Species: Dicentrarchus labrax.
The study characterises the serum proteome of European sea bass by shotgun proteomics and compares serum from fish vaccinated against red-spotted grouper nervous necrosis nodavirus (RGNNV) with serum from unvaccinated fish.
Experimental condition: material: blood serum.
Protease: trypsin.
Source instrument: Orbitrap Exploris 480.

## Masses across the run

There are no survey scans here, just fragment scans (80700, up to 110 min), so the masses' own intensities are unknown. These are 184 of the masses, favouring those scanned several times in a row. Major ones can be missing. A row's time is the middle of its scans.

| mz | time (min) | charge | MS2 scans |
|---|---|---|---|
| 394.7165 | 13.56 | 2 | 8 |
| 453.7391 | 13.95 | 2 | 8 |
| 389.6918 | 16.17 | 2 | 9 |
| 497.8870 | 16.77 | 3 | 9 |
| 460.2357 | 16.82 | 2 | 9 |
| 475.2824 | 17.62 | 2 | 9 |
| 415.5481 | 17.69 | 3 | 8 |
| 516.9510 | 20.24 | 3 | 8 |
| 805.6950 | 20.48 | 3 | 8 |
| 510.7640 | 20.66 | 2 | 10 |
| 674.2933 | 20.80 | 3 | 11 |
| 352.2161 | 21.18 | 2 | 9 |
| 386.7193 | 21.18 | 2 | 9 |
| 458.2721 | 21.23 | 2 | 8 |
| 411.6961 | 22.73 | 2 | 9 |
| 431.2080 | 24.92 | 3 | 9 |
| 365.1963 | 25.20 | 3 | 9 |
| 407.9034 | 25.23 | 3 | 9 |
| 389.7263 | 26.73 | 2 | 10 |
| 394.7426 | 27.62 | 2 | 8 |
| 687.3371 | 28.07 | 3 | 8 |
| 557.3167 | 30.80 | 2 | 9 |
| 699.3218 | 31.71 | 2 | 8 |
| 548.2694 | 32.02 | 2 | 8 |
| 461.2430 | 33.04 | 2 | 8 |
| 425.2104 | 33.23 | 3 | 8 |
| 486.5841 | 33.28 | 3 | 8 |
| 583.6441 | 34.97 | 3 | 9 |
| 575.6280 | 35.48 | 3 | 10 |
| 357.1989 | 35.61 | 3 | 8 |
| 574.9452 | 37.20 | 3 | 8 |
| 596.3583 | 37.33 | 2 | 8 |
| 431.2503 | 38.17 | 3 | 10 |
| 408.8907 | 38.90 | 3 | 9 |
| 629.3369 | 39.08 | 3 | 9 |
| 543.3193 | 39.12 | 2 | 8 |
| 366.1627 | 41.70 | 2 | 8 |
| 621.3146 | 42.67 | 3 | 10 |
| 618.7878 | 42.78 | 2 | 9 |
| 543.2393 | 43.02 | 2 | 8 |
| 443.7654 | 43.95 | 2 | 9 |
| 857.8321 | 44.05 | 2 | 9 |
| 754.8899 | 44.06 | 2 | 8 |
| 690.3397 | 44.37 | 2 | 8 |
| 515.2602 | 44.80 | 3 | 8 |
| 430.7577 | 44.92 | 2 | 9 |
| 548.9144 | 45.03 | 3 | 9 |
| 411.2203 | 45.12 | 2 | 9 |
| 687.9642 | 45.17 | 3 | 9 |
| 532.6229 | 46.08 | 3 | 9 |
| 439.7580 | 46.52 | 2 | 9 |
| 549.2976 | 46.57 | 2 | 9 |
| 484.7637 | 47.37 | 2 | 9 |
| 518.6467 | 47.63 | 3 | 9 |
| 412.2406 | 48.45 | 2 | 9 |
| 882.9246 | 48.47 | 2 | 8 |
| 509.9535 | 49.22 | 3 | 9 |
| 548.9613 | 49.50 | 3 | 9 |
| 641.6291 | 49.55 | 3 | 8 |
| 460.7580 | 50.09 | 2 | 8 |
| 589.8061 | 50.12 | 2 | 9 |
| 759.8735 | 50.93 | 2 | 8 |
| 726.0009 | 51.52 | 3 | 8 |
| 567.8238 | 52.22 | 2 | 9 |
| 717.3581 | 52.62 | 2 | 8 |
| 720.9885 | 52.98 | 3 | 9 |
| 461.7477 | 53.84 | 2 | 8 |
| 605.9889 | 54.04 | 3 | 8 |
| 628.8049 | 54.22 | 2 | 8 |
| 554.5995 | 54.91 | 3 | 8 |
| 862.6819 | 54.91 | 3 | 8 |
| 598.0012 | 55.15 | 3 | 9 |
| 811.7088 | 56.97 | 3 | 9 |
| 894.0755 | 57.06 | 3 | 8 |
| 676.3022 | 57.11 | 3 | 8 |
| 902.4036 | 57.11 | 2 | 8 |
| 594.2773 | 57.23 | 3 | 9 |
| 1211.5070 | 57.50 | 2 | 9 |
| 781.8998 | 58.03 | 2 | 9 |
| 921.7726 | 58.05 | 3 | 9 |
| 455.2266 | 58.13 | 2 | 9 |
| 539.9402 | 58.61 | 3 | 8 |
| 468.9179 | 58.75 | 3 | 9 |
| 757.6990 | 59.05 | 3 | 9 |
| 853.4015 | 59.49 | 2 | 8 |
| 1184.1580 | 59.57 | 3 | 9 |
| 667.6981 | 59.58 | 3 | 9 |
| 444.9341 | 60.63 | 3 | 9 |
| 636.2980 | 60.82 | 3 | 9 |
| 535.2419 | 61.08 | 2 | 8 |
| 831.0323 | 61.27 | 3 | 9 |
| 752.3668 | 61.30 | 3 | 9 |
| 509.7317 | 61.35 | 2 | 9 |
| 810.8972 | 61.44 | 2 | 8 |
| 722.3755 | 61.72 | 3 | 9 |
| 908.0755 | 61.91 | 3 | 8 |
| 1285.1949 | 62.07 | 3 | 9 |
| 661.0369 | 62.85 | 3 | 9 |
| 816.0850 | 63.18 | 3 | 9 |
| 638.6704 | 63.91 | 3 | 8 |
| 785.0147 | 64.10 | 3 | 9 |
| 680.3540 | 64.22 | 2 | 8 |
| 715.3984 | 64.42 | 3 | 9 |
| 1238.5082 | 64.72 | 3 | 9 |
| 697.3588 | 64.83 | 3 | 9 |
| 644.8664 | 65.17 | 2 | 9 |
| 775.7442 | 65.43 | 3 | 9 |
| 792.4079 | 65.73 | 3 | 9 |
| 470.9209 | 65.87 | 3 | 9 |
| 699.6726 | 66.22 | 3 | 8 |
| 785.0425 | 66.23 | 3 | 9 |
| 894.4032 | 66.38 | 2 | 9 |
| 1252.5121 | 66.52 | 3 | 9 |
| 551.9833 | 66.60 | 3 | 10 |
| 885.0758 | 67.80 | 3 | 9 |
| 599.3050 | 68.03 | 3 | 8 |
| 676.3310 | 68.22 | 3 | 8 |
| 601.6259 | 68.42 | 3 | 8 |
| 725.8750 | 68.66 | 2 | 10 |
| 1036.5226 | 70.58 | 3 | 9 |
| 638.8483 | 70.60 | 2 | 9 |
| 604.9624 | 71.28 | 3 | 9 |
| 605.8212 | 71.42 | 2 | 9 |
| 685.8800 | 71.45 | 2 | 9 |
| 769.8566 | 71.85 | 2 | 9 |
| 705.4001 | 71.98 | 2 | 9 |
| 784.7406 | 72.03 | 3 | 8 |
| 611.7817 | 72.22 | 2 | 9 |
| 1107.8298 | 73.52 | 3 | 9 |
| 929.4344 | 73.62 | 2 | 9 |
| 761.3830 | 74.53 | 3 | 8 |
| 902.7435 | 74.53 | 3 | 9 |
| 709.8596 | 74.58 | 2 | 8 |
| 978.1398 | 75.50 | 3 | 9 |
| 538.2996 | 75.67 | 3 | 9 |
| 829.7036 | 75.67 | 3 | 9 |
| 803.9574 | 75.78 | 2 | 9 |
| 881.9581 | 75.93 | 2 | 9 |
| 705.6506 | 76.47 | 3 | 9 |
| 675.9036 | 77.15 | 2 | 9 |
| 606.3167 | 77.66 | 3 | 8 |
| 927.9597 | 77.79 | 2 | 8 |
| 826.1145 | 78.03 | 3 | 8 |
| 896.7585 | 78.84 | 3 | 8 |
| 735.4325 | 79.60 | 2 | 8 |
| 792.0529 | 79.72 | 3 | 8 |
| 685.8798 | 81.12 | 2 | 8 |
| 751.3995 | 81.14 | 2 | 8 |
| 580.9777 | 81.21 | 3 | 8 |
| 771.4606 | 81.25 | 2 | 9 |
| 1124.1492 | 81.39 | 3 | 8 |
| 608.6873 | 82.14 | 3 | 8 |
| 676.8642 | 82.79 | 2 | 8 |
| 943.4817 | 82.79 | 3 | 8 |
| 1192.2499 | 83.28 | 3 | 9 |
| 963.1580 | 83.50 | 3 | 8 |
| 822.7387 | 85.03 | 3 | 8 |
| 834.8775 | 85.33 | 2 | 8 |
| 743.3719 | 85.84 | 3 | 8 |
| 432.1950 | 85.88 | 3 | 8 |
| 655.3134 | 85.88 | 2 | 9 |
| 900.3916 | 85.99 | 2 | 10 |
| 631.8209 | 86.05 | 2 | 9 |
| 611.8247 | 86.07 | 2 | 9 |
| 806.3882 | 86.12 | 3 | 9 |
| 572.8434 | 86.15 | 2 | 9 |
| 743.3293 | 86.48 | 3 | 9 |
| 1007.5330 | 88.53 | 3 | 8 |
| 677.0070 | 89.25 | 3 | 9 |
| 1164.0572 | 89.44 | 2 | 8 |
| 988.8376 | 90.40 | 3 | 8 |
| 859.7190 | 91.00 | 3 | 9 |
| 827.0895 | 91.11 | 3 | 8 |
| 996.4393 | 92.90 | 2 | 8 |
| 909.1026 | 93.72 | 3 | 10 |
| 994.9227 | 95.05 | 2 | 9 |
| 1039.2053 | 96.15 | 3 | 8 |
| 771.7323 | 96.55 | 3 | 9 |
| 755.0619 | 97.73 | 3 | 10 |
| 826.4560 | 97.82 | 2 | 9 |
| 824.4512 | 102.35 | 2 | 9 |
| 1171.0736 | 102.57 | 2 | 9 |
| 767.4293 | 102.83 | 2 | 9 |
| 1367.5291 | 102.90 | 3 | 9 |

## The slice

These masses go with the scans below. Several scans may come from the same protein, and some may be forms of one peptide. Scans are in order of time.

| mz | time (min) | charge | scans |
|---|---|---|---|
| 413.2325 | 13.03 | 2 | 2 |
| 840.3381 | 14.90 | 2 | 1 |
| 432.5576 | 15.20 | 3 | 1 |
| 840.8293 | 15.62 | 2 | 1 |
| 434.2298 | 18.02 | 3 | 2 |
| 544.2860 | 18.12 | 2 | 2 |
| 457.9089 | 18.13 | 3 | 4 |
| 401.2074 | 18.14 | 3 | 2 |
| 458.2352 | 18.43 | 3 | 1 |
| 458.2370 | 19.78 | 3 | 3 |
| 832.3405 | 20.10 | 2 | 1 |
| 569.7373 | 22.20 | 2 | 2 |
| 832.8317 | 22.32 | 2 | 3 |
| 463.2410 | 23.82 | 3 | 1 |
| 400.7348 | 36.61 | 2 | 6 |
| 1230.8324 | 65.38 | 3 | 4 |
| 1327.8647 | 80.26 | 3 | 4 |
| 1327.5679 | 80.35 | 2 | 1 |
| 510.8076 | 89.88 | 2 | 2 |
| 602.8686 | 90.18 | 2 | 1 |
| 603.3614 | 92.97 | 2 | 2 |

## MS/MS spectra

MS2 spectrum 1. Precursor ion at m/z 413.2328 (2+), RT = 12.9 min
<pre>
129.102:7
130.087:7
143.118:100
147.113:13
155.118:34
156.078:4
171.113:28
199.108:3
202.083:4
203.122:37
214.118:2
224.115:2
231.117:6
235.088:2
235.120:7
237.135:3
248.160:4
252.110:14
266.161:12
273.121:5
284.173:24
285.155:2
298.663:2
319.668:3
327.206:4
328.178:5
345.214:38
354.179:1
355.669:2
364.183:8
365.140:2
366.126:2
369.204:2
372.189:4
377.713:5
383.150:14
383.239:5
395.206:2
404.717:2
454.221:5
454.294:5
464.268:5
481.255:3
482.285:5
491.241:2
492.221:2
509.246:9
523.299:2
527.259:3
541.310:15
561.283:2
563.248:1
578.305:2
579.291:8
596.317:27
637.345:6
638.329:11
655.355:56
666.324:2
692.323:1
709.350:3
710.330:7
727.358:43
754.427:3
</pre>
Proposed sequence: AVNSAVHK
Est. probability: 99%
Alternatives: none
Peak identities:
143.118: a2
655.355: y6
171.113: b2
284.173: y2
541.310: y5
147.113: y1
266.161: y2-H2O
638.329: y6-NH3
130.087: y1-NH3
129.102: y1-H2O
637.345: y6-H2O
328.178: y6^2
383.239: y3
377.713: y7^2
273.121: internal-NSA
202.083: internal-NS
372.189: b4
237.135: internal-VH
754.427: y7
319.668: y6-NH3^2
395.206: internal-SAVH
523.299: y5-H2O
214.118: internal-VN
285.155: b3
369.204: y7-NH3^2
404.717: prec-NH3^2
354.179: b4-H2O

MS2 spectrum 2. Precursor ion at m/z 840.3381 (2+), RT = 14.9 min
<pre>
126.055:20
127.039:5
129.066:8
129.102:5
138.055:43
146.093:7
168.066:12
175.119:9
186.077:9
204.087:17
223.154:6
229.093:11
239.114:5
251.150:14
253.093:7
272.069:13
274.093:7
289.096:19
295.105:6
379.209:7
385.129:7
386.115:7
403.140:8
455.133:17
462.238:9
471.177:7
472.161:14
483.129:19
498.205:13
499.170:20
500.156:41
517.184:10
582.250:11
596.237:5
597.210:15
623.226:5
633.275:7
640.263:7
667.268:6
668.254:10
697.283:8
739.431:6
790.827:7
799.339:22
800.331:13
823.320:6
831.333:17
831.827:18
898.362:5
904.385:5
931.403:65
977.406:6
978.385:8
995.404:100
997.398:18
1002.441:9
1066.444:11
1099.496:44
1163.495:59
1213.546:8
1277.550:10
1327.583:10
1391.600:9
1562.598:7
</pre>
Proposed sequence: QC[+57.0215]NNPAPSNGGM[+15.9949]TC[+57.0215]R
Est. probability: 99%
Alternatives: none
Peak identities:
995.404: y9
931.403: y9-CH4SO
1163.495: y11
1099.496: y11-CH4SO
500.156: b4-NH3
499.170: b4-H2O
289.096: b2
831.827: prec-NH3^2
831.333: prec-H2O^2
597.210: b5-NH3
498.205: y9^2
272.069: b2-NH3
582.250: y11^2
1066.444: y10
229.093: internal-NN
668.254: b6-NH3
517.184: b4
1327.583: y13-CH4SO
1277.550: y12
175.119: y1
1391.600: y13
1002.441: y10-CH4SO
1213.546: y12-CH4SO
697.283: y6
978.385: y9-NH3
403.140: b3
640.263: y5
385.129: b3-H2O
633.275: y6-CH4SO
386.115: b3-NH3
977.406: y9-H2O
667.268: b6-H2O
898.362: y8
623.226: y5-NH3

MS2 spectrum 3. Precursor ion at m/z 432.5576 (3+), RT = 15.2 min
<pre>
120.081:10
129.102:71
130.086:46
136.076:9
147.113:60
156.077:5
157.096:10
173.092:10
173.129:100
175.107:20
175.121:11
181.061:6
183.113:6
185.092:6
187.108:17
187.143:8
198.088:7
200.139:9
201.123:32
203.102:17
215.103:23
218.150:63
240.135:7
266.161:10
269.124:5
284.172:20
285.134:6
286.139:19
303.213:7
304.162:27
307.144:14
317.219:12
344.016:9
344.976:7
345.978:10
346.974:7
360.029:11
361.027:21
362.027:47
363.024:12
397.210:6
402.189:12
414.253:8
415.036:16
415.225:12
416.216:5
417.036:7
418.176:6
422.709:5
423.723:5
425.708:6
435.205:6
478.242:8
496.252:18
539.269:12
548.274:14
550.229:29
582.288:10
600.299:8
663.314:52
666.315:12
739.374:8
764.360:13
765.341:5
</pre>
Proposed sequence: SLEVQKDPDHK
Est. probability: 99%
Alternatives: none
Peak identities:
173.129: a2
129.102: y1-H2O
147.113: y1
130.086: y1-NH3
201.123: b2
284.172: y2
496.252: y4
548.274: y9^2
539.269: y9-H2O^2
266.161: y2-H2O
478.242: y4-H2O
739.374: y6
425.708: y7-NH3^2
183.113: b2-H2O
Apparently also in the isolation window: TTIDQC[+57.0215]K, 2+, precursor 433.21. Ions: b2 203.102, y2 307.144, y3 435.205, y4 550.229, y5 663.314, y6 764.360

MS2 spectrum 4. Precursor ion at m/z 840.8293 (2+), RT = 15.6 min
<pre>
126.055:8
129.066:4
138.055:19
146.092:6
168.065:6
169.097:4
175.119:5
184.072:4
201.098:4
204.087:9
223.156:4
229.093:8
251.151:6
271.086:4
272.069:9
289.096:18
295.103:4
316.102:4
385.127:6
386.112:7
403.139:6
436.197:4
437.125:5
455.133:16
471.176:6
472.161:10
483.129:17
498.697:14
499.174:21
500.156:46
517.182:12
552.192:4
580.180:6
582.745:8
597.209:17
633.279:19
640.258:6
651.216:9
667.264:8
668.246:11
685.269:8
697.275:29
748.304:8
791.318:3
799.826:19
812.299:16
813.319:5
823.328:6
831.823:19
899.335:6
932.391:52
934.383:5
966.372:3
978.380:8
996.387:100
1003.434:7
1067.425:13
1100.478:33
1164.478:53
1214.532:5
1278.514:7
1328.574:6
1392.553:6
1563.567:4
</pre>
Compared with scan 2, the neutral mass is about 0.98 Da heavier. Recurring here: scan 2's b2, b3, b4, y1, y5 and y6. Shifted by that mass, divided by the ion's charge: scan 2's y8 to 899.335, y9 to 996.387, y9^2 to 498.697, y10 to 1067.425, y11 to 1164.478.
Proposed sequence: QC[+57.0215]NNPAPSN[+0.9840]GGM[+15.9949]TC[+57.0215]R
Est. probability: 99%
Alternatives: none
Peak identities:
996.387: y9
1164.478: y11
932.391: y9-CH4SO
500.156: b4-NH3
1100.478: y11-CH4SO
697.275: y6
499.174: b4-H2O
831.823: prec-H2O^2
633.279: y6-CH4SO
289.096: b2
597.209: b5-NH3
812.299: y7
498.697: y9^2
1067.425: y10
517.182: b4
668.246: b6-NH3
272.069: b2-NH3
978.380: y9-H2O
685.269: b6
229.093: internal-NN
667.264: b6-H2O
748.304: y7-CH4SO
582.745: y11^2
1278.514: y12
386.112: b3-NH3
403.139: b3
1392.553: y13
899.335: y8
385.127: b3-H2O
640.258: y5
175.119: y1
271.086: b2-H2O
201.098: internal-NN-CO
169.097: internal-PA
436.197: y3
966.372: b9-H2O

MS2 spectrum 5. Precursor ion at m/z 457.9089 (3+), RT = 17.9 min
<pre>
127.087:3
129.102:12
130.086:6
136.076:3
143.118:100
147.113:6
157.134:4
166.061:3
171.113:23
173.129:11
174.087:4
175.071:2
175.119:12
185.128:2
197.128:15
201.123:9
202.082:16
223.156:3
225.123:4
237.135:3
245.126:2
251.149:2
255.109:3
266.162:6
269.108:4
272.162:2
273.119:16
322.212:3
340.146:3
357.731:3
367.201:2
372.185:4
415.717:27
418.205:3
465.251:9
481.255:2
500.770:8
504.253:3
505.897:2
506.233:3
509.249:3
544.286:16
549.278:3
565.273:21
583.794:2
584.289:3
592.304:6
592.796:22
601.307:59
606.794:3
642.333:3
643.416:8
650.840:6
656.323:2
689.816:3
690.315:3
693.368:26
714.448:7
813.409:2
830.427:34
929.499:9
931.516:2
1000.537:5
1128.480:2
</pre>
Relative to scan 1, this peptide measures about 546.25 Da heavier. Recurring here: scan 1's b2 and b4. Shifted by that mass, divided by the ion's charge: scan 1's y1 to 693.368 (y5 here), y2 to 830.427 (y6 here), y3 to 929.499 (y7 here), y6^2 to 601.307 (y10^2 here), y7^2 to 650.840 (y11^2 here).
Proposed sequence: AVNSAVHKFNER
Est. probability: 99%
Alternatives: none
Peak identities:
143.118: a2
601.307: y10^2
830.427: y6
415.717: y6^2
693.368: y5
171.113: b2
592.796: y10-NH3^2
565.273: y4
544.286: y9^2
273.119: internal-NSA
202.082: internal-NS
175.119: y1
465.251: y7^2
929.499: y7
500.770: y8^2
592.304: y10-H2O^2
650.840: y11^2
266.162: internal-HK
1000.537: y8
372.185: b4
174.087: internal-NS-CO
418.205: y3
642.333: y11-NH3^2
237.135: internal-VH
255.109: internal-NSA-H2O

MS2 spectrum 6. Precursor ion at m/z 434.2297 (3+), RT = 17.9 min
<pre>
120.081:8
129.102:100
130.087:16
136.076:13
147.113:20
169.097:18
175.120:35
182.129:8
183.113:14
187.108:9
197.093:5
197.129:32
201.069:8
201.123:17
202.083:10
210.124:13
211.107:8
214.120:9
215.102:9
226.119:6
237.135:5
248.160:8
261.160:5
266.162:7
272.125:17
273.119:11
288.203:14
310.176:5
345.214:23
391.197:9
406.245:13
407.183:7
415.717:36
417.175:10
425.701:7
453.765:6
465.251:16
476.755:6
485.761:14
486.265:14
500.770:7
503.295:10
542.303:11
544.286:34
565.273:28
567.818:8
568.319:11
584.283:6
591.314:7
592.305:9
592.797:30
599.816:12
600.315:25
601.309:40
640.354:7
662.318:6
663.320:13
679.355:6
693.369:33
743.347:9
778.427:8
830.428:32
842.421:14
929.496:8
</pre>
Relative to scan 5, the neutral mass is about 71.04 Da lighter. The peaks in common include scan 5's y5, y6, y6^2, y7, y7^2, y8^2, y9^2 and y10^2.
Proposed sequence: VNSAVHKFNER
Est. probability: 99%
Alternatives: none
Peak identities:
601.309: y10^2
415.717: y6^2
175.120: y1
544.286: y9^2
693.369: y5
830.428: y6
592.797: y10-NH3^2
565.273: y4
465.251: y7^2
273.119: internal-NSA
214.120: b2
592.305: y10-H2O^2
929.496: y7
120.081: immonium F
500.770: y8^2
197.093: b2-NH3

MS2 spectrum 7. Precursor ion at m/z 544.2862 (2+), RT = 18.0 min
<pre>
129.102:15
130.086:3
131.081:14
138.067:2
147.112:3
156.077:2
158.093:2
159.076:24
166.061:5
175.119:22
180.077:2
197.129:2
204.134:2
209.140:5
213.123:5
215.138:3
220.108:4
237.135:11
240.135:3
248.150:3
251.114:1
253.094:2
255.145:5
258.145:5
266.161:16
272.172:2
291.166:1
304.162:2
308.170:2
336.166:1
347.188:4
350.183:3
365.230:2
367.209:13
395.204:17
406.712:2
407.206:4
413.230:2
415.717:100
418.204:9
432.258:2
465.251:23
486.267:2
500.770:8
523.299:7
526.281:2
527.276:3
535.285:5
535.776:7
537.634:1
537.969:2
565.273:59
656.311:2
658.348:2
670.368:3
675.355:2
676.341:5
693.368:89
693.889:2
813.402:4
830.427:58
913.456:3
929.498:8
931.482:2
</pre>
Compared with scan 6, this peptide measures about 213.11 Da lighter. Shared peaks include scan 6's y1, y4, y5, y6, y6^2, y7, y7^2 and y8^2.
Proposed sequence: SAVHKFNER
Est. probability: 99%
Alternatives: none
Peak identities:
415.717: y6^2
693.368: y5
565.273: y4
830.427: y6
159.076: b2
465.251: y7^2
175.119: y1
395.204: b4
266.161: internal-HK
131.081: a2
367.209: a4
237.135: internal-VH
418.204: y3
929.498: y7
500.770: y8^2
523.299: b5
535.776: prec-NH3^2
258.145: b3
535.285: prec-H2O^2
209.140: internal-VH-CO
676.341: y5-NH3
813.402: y6-NH3
407.206: y6-NH3^2
347.188: y5^2
240.135: b3-H2O
527.276: internal-HKFN
913.456: b8
670.368: b6
406.712: y6-H2O^2
304.162: y2
158.093: y1-NH3
365.230: internal-VHK
308.170: internal-AVH
413.230: internal-HKF
675.355: y5-H2O

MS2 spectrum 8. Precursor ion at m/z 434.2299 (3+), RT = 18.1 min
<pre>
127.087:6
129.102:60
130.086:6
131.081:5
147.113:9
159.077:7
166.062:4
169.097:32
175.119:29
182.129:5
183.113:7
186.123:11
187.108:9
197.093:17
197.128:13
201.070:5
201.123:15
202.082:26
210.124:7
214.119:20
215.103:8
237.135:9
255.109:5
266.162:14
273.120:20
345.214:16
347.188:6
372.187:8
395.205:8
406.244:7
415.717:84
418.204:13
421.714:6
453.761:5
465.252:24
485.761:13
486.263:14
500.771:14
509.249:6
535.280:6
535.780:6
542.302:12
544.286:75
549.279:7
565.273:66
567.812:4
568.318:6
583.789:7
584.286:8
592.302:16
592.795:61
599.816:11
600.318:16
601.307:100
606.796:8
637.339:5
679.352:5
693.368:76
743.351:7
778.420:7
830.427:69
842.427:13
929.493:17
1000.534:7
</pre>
The same precursor as scan 6 and at about the same time. Shared peaks include scan 6's y5, y6, y6^2, y7, y7^2, y8^2, y9^2 and y10^2.
Proposed sequence: VNSAVHKFNER
Est. probability: 99%
Alternatives: none
Peak identities:
601.307: y10^2
415.717: y6^2
693.368: y5
544.286: y9^2
830.427: y6
565.273: y4
592.795: y10-NH3^2
175.119: y1
202.082: internal-NS
465.252: y7^2
273.120: internal-NSA
214.119: b2
929.493: y7
197.093: b2-NH3
592.302: y10-H2O^2
266.162: internal-HK
500.771: y8^2
418.204: y3
186.123: a2
237.135: internal-VH
395.205: internal-SAVH
372.187: b4
159.077: internal-SA
1000.534: y8
535.780: y9-H2O^2+i
535.280: y9-H2O^2
347.188: y5^2
255.109: internal-NSA-H2O
131.081: internal-SA-CO

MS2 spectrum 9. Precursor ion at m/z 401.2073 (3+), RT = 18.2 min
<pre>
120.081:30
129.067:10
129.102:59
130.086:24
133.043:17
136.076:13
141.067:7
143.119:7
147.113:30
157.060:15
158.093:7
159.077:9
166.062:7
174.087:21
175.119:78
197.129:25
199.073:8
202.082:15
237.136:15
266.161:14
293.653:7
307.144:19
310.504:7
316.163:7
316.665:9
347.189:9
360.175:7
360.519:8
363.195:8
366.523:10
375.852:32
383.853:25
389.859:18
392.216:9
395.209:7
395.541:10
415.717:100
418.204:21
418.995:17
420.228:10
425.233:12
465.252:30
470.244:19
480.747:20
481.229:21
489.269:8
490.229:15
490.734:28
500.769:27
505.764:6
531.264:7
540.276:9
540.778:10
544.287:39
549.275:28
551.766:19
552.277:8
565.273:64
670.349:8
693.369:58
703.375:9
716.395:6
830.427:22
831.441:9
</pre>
Against scan 6, this peptide measures about 99.07 Da lighter. Recurring here: that scan's y1, y4, y5, y6, y6^2, y7^2, y8^2 and y9^2.
Proposed sequence: NSAVHKFNER
Est. probability: 99%
Alternatives: none
Peak identities:
415.717: y6^2
175.119: y1
565.273: y4
693.369: y5
544.287: y9^2
465.252: y7^2
120.081: immonium F
500.769: y8^2
830.427: y6
418.204: y3
174.087: a2
202.082: b2
237.136: internal-VH
266.161: internal-HK
159.077: internal-SA
347.189: y5^2
363.195: y9^3
158.093: y1-NH3
310.504: y7^3
141.067: internal-SA-H2O

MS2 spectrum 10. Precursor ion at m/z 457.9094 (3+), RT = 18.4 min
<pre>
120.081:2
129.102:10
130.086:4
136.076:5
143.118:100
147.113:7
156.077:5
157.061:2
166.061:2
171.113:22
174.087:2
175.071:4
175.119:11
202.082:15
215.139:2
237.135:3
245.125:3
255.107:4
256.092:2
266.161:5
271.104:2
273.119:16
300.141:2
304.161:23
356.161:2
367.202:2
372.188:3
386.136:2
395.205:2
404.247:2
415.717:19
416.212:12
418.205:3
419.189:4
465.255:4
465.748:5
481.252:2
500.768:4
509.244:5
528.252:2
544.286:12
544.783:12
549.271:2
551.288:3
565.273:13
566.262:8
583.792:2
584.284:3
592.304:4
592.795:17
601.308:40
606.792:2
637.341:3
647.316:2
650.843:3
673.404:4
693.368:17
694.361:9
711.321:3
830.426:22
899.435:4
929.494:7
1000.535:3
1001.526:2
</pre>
The same precursor as scan 5. The peaks in common include that scan's y6^2, y7, y7^2, y8, y8^2, y9^2, y10^2 and y11^2.
Proposed sequence: AVNSAVHKFNER
Est. probability: 99%
Alternatives: none
Peak identities:
143.118: a2
601.308: y10^2
304.161: y2
830.426: y6
171.113: b2
415.717: y6^2
693.368: y5
592.795: y10-NH3^2
273.119: internal-NSA
202.082: internal-NS
565.273: y4
544.783: y9^2+i
544.286: y9^2
175.119: y1
929.494: y7
266.161: internal-HK
500.768: y8^2
465.255: y7^2
255.107: internal-NSA-H2O
592.304: y10-H2O^2
372.188: b4
650.843: y11^2
418.205: y3
237.135: internal-VH
1000.535: y8
174.087: internal-NS-CO
395.205: internal-SAVH
120.081: immonium F

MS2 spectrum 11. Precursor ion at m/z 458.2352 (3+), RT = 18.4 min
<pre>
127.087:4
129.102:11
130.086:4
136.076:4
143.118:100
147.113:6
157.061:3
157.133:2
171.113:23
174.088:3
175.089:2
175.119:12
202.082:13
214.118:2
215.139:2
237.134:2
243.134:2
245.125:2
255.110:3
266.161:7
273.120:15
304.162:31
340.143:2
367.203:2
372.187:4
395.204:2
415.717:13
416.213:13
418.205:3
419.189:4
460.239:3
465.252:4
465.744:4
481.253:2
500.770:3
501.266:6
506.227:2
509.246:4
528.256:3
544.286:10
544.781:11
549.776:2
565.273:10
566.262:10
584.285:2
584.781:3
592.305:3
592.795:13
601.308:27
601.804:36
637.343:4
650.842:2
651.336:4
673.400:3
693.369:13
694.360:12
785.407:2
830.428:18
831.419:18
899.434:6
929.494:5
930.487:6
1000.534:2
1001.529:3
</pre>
Against scan 10, the neutral mass is about 0.98 Da heavier. The peaks in common include that scan's b2, b4, y1 and y2. Moved by the same mass, divided by the ion's charge: scan 10's y3 to 419.189, y4 to 566.262, y5 to 694.360, y6 to 831.419, y6^2 to 416.213.
Proposed sequence: AVNSAVHKFN[+0.9840]ER
Est. probability: 98%
Alternatives: none
Peak identities:
143.118: a2
601.804: y10^2
304.162: y2
171.113: b2
831.419: y6
273.120: internal-NSA
202.082: internal-NS
416.213: y6^2
592.795: y10-H2O^2
694.360: y5
175.119: y1
544.781: y9^2
566.262: y4
266.161: internal-HK
930.487: y7
501.266: y8^2
419.189: y3
651.336: y11^2
372.187: b4
465.744: y7^2
528.256: internal-HKFN[+0.9840]
174.088: internal-NS-CO
1001.529: y8
255.110: internal-NSA-H2O
237.134: internal-VH
214.118: internal-VN
395.204: internal-SAVH

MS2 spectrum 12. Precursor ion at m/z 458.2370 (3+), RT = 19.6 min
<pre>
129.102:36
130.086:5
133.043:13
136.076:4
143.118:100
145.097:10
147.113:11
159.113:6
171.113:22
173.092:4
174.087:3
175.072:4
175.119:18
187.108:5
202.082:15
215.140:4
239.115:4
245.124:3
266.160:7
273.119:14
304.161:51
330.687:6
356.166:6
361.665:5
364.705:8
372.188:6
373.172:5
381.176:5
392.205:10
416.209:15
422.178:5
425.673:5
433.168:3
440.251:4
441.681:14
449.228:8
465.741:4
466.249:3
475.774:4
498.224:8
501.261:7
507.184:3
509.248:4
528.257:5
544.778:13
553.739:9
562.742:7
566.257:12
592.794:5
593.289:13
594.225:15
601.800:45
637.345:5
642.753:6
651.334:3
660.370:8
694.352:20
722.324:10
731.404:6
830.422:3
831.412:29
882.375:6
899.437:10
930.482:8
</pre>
Same precursor as scan 11. The peaks in common include that scan's y6, y6^2, y7, y7^2, y8^2, y9^2, y10^2 and y11^2.
Proposed sequence: AVNSAVHKFN[+0.9840]ER
Est. probability: 99%
Alternatives: none
Peak identities:
143.118: a2
304.161: y2
601.800: y10^2
831.412: y6
171.113: b2
694.352: y5
175.119: y1
202.082: internal-NS
416.209: y6^2
273.119: internal-NSA
544.778: y9^2
593.289: y10-NH3^2
566.257: y4
930.482: y7
501.261: y8^2
266.160: internal-HK
372.188: b4
592.794: y10-H2O^2
528.257: internal-HKFN[+0.9840]
465.741: y7^2
651.334: y11^2
174.087: internal-NS-CO

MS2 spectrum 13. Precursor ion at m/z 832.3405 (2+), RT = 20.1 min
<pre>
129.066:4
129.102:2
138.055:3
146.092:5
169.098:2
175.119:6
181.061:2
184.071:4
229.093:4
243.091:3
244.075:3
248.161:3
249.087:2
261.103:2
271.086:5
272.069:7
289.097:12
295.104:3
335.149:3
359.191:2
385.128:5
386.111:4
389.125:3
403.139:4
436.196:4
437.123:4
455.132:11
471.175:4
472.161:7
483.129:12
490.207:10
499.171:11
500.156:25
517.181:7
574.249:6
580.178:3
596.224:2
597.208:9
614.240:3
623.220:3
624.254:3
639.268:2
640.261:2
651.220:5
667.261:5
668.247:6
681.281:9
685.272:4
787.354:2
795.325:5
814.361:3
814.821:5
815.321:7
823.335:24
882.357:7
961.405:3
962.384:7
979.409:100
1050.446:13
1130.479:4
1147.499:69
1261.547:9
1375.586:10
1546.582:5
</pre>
Against scan 2, the neutral mass is about 16.00 Da lighter. Recurring here: that scan's b2, b3, b4 and y1. Shifted by that mass, divided by the ion's charge: scan 2's y5 to 624.254, y6 to 681.281, y8 to 882.357, y9 to 979.409, y9^2 to 490.207.
Proposed sequence: QC[+57.0215]NNPAPSNGGMTC[+57.0215]R
Est. probability: 99%
Alternatives: none
Peak identities:
979.409: y9
1147.499: y11
500.156: b4-NH3
823.335: prec-H2O^2
1050.446: y10
289.097: b2
499.171: b4-H2O
490.207: y9^2
1375.586: y13
1261.547: y12
597.208: b5-NH3
681.281: y6
882.357: y8
272.069: b2-NH3
517.181: b4
962.384: y9-NH3
574.249: y11^2
668.247: b6-NH3
175.119: y1
795.325: y7
667.261: b6-H2O
271.086: b2-H2O
385.128: b3-H2O
403.139: b3
685.272: b6
386.111: b3-NH3
1130.479: y11-NH3
229.093: internal-NN
436.196: y3
961.405: y9-H2O
624.254: y5
335.149: y2
389.125: internal-C[+57.0215]NN
614.240: b5
169.098: internal-PA
261.103: a2
596.224: b5-H2O

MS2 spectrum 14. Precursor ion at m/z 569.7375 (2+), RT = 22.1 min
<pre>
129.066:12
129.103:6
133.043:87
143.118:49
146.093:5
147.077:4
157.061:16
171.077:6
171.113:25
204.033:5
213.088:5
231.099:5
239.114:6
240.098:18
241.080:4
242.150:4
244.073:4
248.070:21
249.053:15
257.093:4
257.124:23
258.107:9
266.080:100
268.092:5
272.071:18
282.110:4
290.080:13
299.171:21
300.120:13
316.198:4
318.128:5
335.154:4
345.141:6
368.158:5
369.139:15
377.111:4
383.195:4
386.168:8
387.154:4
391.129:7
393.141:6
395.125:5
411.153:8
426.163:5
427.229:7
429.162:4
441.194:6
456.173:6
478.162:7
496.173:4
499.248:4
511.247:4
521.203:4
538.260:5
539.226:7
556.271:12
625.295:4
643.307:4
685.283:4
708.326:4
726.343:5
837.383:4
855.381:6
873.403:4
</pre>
Proposed sequence: GLQQESTEC[+57.0215]S
Est. probability: 99%
Alternatives: none
Peak identities:
266.080: y2
133.043: immonium C(cam)
143.118: a2
171.113: b2
257.124: internal-QQ
299.171: b3
248.070: y2-H2O
272.071: internal-EC[+57.0215]-H2O
240.098: internal-QE-H2O
290.080: internal-EC[+57.0215]
300.120: internal-EST-H2O
556.271: b5
258.107: internal-QE
386.168: internal-QQE
478.162: y4-H2O
391.129: internal-TEC[+57.0215]
427.229: b4
345.141: internal-QES
855.381: b8-H2O
231.099: internal-TE
368.158: internal-QQE-H2O
213.088: internal-TE-H2O
538.260: b5-H2O
318.128: internal-EST
395.125: y3
726.343: b7-H2O
625.295: b6-H2O
496.173: y4
377.111: y3-H2O
499.248: internal-LQQE
242.150: internal-LQ
873.403: b8
643.307: b6

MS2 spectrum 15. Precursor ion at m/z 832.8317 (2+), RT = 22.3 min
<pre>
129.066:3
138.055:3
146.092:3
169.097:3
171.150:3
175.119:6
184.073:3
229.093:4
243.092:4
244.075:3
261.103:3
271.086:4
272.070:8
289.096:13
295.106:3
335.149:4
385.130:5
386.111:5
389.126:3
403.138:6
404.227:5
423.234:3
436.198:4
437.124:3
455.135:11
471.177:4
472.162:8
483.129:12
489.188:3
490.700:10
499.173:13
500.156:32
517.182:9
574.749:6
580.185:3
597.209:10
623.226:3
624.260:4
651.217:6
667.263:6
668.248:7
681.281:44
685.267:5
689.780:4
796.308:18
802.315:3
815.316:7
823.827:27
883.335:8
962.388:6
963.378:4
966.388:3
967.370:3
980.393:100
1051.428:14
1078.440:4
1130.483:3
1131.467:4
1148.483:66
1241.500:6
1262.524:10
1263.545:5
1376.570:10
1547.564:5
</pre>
Against scan 13, this peptide measures about 0.98 Da heavier. The peaks in common include scan 13's b3, b4, b6, y1, y2, y3, y5 and y6. Shifted by that mass, divided by the ion's charge: that scan's y7 to 796.308, y8 to 883.335, y9 to 980.393, y9^2 to 490.700, y10 to 1051.428.
Proposed sequence: QC[+57.0215]NNPAPSN[+0.9840]GGMTC[+57.0215]R
Est. probability: 99%
Alternatives: none
Peak identities:
980.393: y9
1148.483: y11
681.281: y6
500.156: b4-NH3
823.827: prec-H2O^2
796.308: y7
1051.428: y10
499.173: b4-H2O
289.096: b2
490.700: y9^2
1262.524: y12
597.209: b5-NH3
1376.570: y13
517.182: b4
272.070: b2-NH3
883.335: y8
668.248: b6-NH3
962.388: y9-H2O
667.263: b6-H2O
175.119: y1
403.138: b3
574.749: y11^2
385.130: b3-H2O
386.111: b3-NH3
685.267: b6
229.093: internal-NN
271.086: b2-H2O
436.198: y3
624.260: y5
335.149: y2
169.097: internal-PA
489.188: a4
389.126: internal-C[+57.0215]NN
261.103: a2

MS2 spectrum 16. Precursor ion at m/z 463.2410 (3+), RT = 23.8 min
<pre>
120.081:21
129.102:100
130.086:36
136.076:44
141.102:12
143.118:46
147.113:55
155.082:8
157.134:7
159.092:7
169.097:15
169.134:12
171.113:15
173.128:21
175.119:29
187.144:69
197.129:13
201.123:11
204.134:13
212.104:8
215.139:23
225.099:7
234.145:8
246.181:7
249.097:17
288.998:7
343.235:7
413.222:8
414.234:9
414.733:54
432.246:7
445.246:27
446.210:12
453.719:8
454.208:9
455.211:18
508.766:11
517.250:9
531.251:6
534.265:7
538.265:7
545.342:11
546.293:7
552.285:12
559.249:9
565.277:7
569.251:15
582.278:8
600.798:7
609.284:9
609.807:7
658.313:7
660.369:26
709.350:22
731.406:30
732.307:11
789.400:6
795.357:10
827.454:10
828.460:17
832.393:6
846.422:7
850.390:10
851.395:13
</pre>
Proposed sequence: AVNSAVH[+15.9949]KFNER
Est. probability: 45%
Alternatives: none
Peak identities:
143.118: a2
175.119: y1
120.081: immonium F
171.113: b2
552.285: y9^2
508.766: y8^2
600.798: y10-NH3^2
846.422: y6
534.265: b10-NH3^2
565.277: y4

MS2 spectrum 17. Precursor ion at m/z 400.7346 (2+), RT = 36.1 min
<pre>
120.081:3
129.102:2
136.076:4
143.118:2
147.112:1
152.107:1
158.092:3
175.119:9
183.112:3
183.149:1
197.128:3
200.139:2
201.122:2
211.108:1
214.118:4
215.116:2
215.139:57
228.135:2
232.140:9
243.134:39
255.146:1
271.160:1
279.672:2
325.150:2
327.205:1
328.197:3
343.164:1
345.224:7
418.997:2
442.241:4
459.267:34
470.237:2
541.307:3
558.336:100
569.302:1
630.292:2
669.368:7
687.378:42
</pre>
Proposed sequence: LEVNLGR
Est. probability: 98%
Alternatives: none
Peak identities:
558.336: y5
215.139: a2
687.378: y6
243.134: b2
459.267: y4
232.140: y2
175.119: y1
669.368: y6-H2O
345.224: y3
214.118: internal-VN
442.241: y4-NH3
328.197: y3-NH3
541.307: y5-NH3
158.092: y1-NH3
215.116: y2-NH3
325.150: internal-EVN-H2O
279.672: y5^2
228.135: internal-NL
200.139: internal-NL-CO
271.160: y5-NH3^2
327.205: internal-VNL
343.164: internal-EVN

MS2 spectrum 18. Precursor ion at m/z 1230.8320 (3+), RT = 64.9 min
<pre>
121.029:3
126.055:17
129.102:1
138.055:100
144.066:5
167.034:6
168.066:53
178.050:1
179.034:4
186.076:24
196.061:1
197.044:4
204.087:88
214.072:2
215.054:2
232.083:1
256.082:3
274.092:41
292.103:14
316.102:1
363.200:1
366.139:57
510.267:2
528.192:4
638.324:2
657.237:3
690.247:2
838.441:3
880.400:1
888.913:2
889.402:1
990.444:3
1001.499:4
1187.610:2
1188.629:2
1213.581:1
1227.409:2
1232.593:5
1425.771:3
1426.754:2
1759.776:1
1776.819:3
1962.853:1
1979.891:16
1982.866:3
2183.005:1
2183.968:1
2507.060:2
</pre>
Proposed sequence: SEN[+1913.6770]GSDSVYSLQFTSR
Est. probability: 90%
Alternatives: none
Peak identities:
138.055: HexNAc fragment oxonium
204.087: HexNAc oxonium
366.139: HexHexNAc oxonium
168.066: HexNAc-2H2O oxonium
274.092: NeuAc-H2O oxonium
186.076: HexNAc-H2O oxonium
1979.891: Y1
292.103: NeuAc oxonium
144.066: HexNAc fragment oxonium
528.192: Hex2HexNAc oxonium
1001.499: y8
838.441: y7
1776.819: Y0
990.444: Y1^2
657.237: HexHexNAcNeuAc oxonium
1187.610: y10
638.324: y5
510.267: y4
2507.060: Y4
888.913: Y0^2
363.200: y3

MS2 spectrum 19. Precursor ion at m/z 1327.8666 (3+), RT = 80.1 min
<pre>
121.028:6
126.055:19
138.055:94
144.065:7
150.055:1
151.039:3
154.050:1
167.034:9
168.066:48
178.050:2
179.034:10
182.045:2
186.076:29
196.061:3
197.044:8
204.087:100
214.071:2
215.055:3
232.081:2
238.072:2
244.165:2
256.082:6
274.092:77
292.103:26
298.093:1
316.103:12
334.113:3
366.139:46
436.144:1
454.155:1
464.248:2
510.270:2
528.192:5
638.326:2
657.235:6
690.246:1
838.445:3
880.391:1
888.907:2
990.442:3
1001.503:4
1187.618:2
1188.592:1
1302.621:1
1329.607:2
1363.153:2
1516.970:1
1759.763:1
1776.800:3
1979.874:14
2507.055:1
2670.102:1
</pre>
Proposed sequence: SEN[+2204.7724]GSDSVYSLQFTSR
Est. probability: 90%
Alternatives: none
Peak identities:
204.087: HexNAc oxonium
138.055: HexNAc fragment oxonium
274.092: NeuAc-H2O oxonium
168.066: HexNAc-2H2O oxonium
366.139: HexHexNAc oxonium
186.076: HexNAc-H2O oxonium
292.103: NeuAc oxonium
1979.874: Y1
144.065: HexNAc fragment oxonium
657.235: HexHexNAcNeuAc oxonium
528.192: Hex2HexNAc oxonium
1001.503: y8
838.445: y7
1776.800: Y0
990.442: Y1^2
638.326: y5
510.270: y4
1187.618: y10
888.907: Y0^2
2507.055: Y4
1302.621: y11

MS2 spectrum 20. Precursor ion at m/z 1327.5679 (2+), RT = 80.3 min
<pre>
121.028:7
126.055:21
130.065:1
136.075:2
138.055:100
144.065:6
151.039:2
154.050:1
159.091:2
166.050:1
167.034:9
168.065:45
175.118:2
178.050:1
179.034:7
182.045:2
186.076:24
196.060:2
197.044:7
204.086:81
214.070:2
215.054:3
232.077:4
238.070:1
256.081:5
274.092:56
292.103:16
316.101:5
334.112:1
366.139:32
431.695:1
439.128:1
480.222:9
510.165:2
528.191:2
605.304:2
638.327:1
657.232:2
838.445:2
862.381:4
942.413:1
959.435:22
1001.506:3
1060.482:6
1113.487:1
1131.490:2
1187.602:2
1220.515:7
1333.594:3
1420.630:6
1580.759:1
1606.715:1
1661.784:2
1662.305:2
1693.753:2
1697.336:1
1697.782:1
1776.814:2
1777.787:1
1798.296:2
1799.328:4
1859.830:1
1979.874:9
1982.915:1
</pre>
Proposed sequence: SENGSDSVYSLQFTSR plus an N-glycan near 876 Da; its composition is open, taking the precursor as the M+1 isotope peak
Est. probability: 90%
Alternatives: none
Peak identities:
138.055: HexNAc fragment oxonium
204.086: HexNAc oxonium
168.065: HexNAc-2H2O oxonium
366.139: HexHexNAc oxonium
186.076: HexNAc-H2O oxonium
1979.874: Y1
144.065: HexNAc fragment oxonium
1001.506: y8
528.191: Hex2HexNAc oxonium
838.445: y7
1776.814: Y0
1187.602: y10
175.118: y1
136.075: immonium Y
638.327: y5

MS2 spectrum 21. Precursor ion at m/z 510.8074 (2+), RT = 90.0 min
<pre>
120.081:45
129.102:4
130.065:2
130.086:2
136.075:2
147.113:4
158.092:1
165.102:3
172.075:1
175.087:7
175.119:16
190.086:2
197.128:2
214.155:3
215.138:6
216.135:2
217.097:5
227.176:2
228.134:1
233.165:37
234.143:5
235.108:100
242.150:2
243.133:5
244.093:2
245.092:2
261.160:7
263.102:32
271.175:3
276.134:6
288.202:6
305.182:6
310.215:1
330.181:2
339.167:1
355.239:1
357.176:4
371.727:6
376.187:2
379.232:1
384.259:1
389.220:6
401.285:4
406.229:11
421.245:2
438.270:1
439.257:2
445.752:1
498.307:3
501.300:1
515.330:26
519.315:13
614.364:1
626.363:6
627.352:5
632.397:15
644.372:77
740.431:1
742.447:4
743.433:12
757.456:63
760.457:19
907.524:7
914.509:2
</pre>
Proposed sequence: LFQILTASK
Est. probability: 99%
Alternatives: none
Peak identities:
120.081: immonium F
233.165: a2
760.457: y7
632.397: y6
519.315: y5
743.433: y7-NH3
406.229: y4
261.160: b2
907.524: y8
371.727: y7-H2O^2
389.220: b3
305.182: y3
234.143: y2
742.447: y7-H2O
129.102: y1-H2O
147.113: y1
216.135: y2-H2O
130.086: y1-NH3
501.300: y5-H2O
445.752: y8-NH3^2

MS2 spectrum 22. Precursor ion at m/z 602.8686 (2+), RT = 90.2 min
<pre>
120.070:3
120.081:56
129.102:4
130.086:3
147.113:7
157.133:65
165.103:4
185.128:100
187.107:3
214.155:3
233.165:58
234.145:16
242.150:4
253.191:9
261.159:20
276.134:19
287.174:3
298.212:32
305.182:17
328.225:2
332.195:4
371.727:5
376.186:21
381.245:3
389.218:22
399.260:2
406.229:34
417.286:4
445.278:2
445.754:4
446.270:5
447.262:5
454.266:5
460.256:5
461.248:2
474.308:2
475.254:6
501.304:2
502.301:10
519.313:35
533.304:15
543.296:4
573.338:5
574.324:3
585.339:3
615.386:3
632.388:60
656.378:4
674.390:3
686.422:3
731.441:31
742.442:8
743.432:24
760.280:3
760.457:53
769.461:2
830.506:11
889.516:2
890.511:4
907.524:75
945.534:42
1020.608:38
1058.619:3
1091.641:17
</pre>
Against scan 21, the neutral mass is about 184.12 Da heavier. Shared peaks include scan 21's y1, y2, y3, y4, y5, y7 and y8. Shifted by that mass: that scan's b2 to 445.278 (b4 here), b3 to 573.338 (b5 here).
Proposed sequence: LALFQILTASK
Est. probability: 99%
Alternatives: none
Peak identities:
185.128: b2
907.524: y8
157.133: a2
120.081: immonium F
760.457: y7
1020.608: y9
519.313: y5
406.229: y4
298.212: b3
743.432: y7-NH3
389.218: internal-LFQ
276.134: internal-FQ
1091.641: y10
305.182: y3
234.145: y2
502.301: internal-LFQI
742.442: y7-H2O
147.113: y1
371.727: y7-H2O^2
460.256: internal-ALFQ
454.266: y8^2
573.338: b5
445.754: y8-NH3^2
332.195: internal-ALF
417.286: a4
129.102: y1-H2O
242.150: internal-QI
1058.619: b10
130.086: y1-NH3
214.155: internal-QI-CO
686.422: b6
287.174: y3-H2O
445.278: b4
328.225: internal-ILT
501.304: y5-H2O
399.260: internal-ILTA
889.516: y8-H2O
Apparently also in the isolation window: FLDVVVSALSR, 2+, precursor 603.35. Ions: b2 261.159, b3 376.186, y4 446.270, b4 475.254, y5 533.304, b5 574.324, y7 731.441, y8 830.506, y9 945.534

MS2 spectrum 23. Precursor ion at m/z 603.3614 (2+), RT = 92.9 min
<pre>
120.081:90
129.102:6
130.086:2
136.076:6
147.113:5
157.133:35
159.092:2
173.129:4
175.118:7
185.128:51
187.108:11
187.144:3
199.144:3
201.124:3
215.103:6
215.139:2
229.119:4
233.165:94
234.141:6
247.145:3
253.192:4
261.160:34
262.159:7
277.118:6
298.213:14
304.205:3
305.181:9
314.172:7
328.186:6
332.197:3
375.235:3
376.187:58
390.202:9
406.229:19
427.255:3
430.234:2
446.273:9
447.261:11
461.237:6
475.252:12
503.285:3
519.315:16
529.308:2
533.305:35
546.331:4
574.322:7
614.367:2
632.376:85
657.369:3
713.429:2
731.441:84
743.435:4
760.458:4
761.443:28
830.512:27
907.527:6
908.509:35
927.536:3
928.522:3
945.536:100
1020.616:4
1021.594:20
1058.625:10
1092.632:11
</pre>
Compared with scan 22, the neutral mass is about 0.99 Da heavier. Recurring here: scan 22's b2, b3, y1, y2, y3, y4 and y5. Moved by the same mass: that scan's b5 to 574.322, y7 to 761.443, y8 to 908.509, y9 to 1021.594, y10 to 1092.632.
Proposed sequence: LALFQ[+0.9840]ILTASK
Est. probability: 98%
Alternatives: none
Peak identities:
120.081: immonium F
185.128: b2
157.133: a2
908.509: y8
761.443: y7
1021.594: y9
406.229: y4
519.315: y5
298.213: b3
1092.632: y10
390.202: internal-LFQ[+0.9840]
305.181: y3
574.322: b5
129.102: y1-H2O
461.237: internal-ALFQ[+0.9840]
234.141: y2
147.113: y1
546.331: a5
743.435: y7-H2O
503.285: internal-LFQ[+0.9840]I
332.197: internal-ALF
130.086: y1-NH3

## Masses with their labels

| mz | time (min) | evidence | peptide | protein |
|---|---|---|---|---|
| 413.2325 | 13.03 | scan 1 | AVNSAVHK | kng1 |
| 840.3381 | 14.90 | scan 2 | QC[+57.0215]NNPAPSNGGM[+15.9949]TC[+57.0215]R | Complement component C8 beta chain (A0A8C4ETN9) |
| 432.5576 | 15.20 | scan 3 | SLEVQKDPDHK | cntfr |
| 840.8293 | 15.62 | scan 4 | QC[+57.0215]NNPAPSN[+0.9840]GGM[+15.9949]TC[+57.0215]R | Complement component C8 beta chain (A0A8C4ETN9) |
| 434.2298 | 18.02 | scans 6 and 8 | VNSAVHKFNER | kng1 |
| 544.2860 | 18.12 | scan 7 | SAVHKFNER | kng1 |
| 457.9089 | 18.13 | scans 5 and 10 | AVNSAVHKFNER | kng1 |
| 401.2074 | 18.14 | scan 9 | NSAVHKFNER | kng1 |
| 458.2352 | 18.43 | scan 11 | AVNSAVHKFN[+0.9840]ER | kng1 |
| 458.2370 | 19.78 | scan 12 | AVNSAVHKFN[+0.9840]ER | kng1 |
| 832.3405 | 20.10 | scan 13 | QC[+57.0215]NNPAPSNGGMTC[+57.0215]R | Complement component C8 beta chain (A0A8C4ETN9) |
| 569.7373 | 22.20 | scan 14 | GLQQESTEC[+57.0215]S | Complement component C8 beta chain (A0A8C4ETN9) |
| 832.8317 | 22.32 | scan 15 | QC[+57.0215]NNPAPSN[+0.9840]GGMTC[+57.0215]R | Complement component C8 beta chain (A0A8C4ETN9) |
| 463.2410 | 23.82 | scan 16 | AVNSAVH[+15.9949]KFNER (only a guess) | kng1, if the peptide is right |
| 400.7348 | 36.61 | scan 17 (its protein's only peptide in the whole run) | LEVNLGR | Ig-like domain-containing protein (A0A8P4GRD4) (rests on one peptide) |
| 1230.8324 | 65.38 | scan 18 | SEN[+1913.6770]GSDSVYSLQFTSR | kng1 |
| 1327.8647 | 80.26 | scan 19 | SEN[+2204.7724]GSDSVYSLQFTSR | kng1 |
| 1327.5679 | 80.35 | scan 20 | SENGSDSVYSLQFTSR with an N-glycan of about 876 Da, composition not settled, taking the precursor as the M+1 isotope peak | kng1 |
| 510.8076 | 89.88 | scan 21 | LFQILTASK | kng1 |
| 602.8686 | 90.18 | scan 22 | LALFQILTASK | kng1 |
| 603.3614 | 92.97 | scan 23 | LALFQ[+0.9840]ILTASK | kng1 |

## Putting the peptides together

- Scans 1, 5, 6, 7, 8, 9, 10, 11, 12, 18, 19, 20, 21, 22 and 23: 8 peptides of Cystatin kininogen-type domain-containing protein (kng1, A0A8P4KQN8). These scans cover residues 120-131 and 138-164 of its 449 residues. Scan 16 may belong here too.
- Scans 2, 4, 13, 14 and 15: 2 peptides of Complement component C8 beta chain (A0A8C4ETN9). These scans cover residues 539-563 of its 563 residues.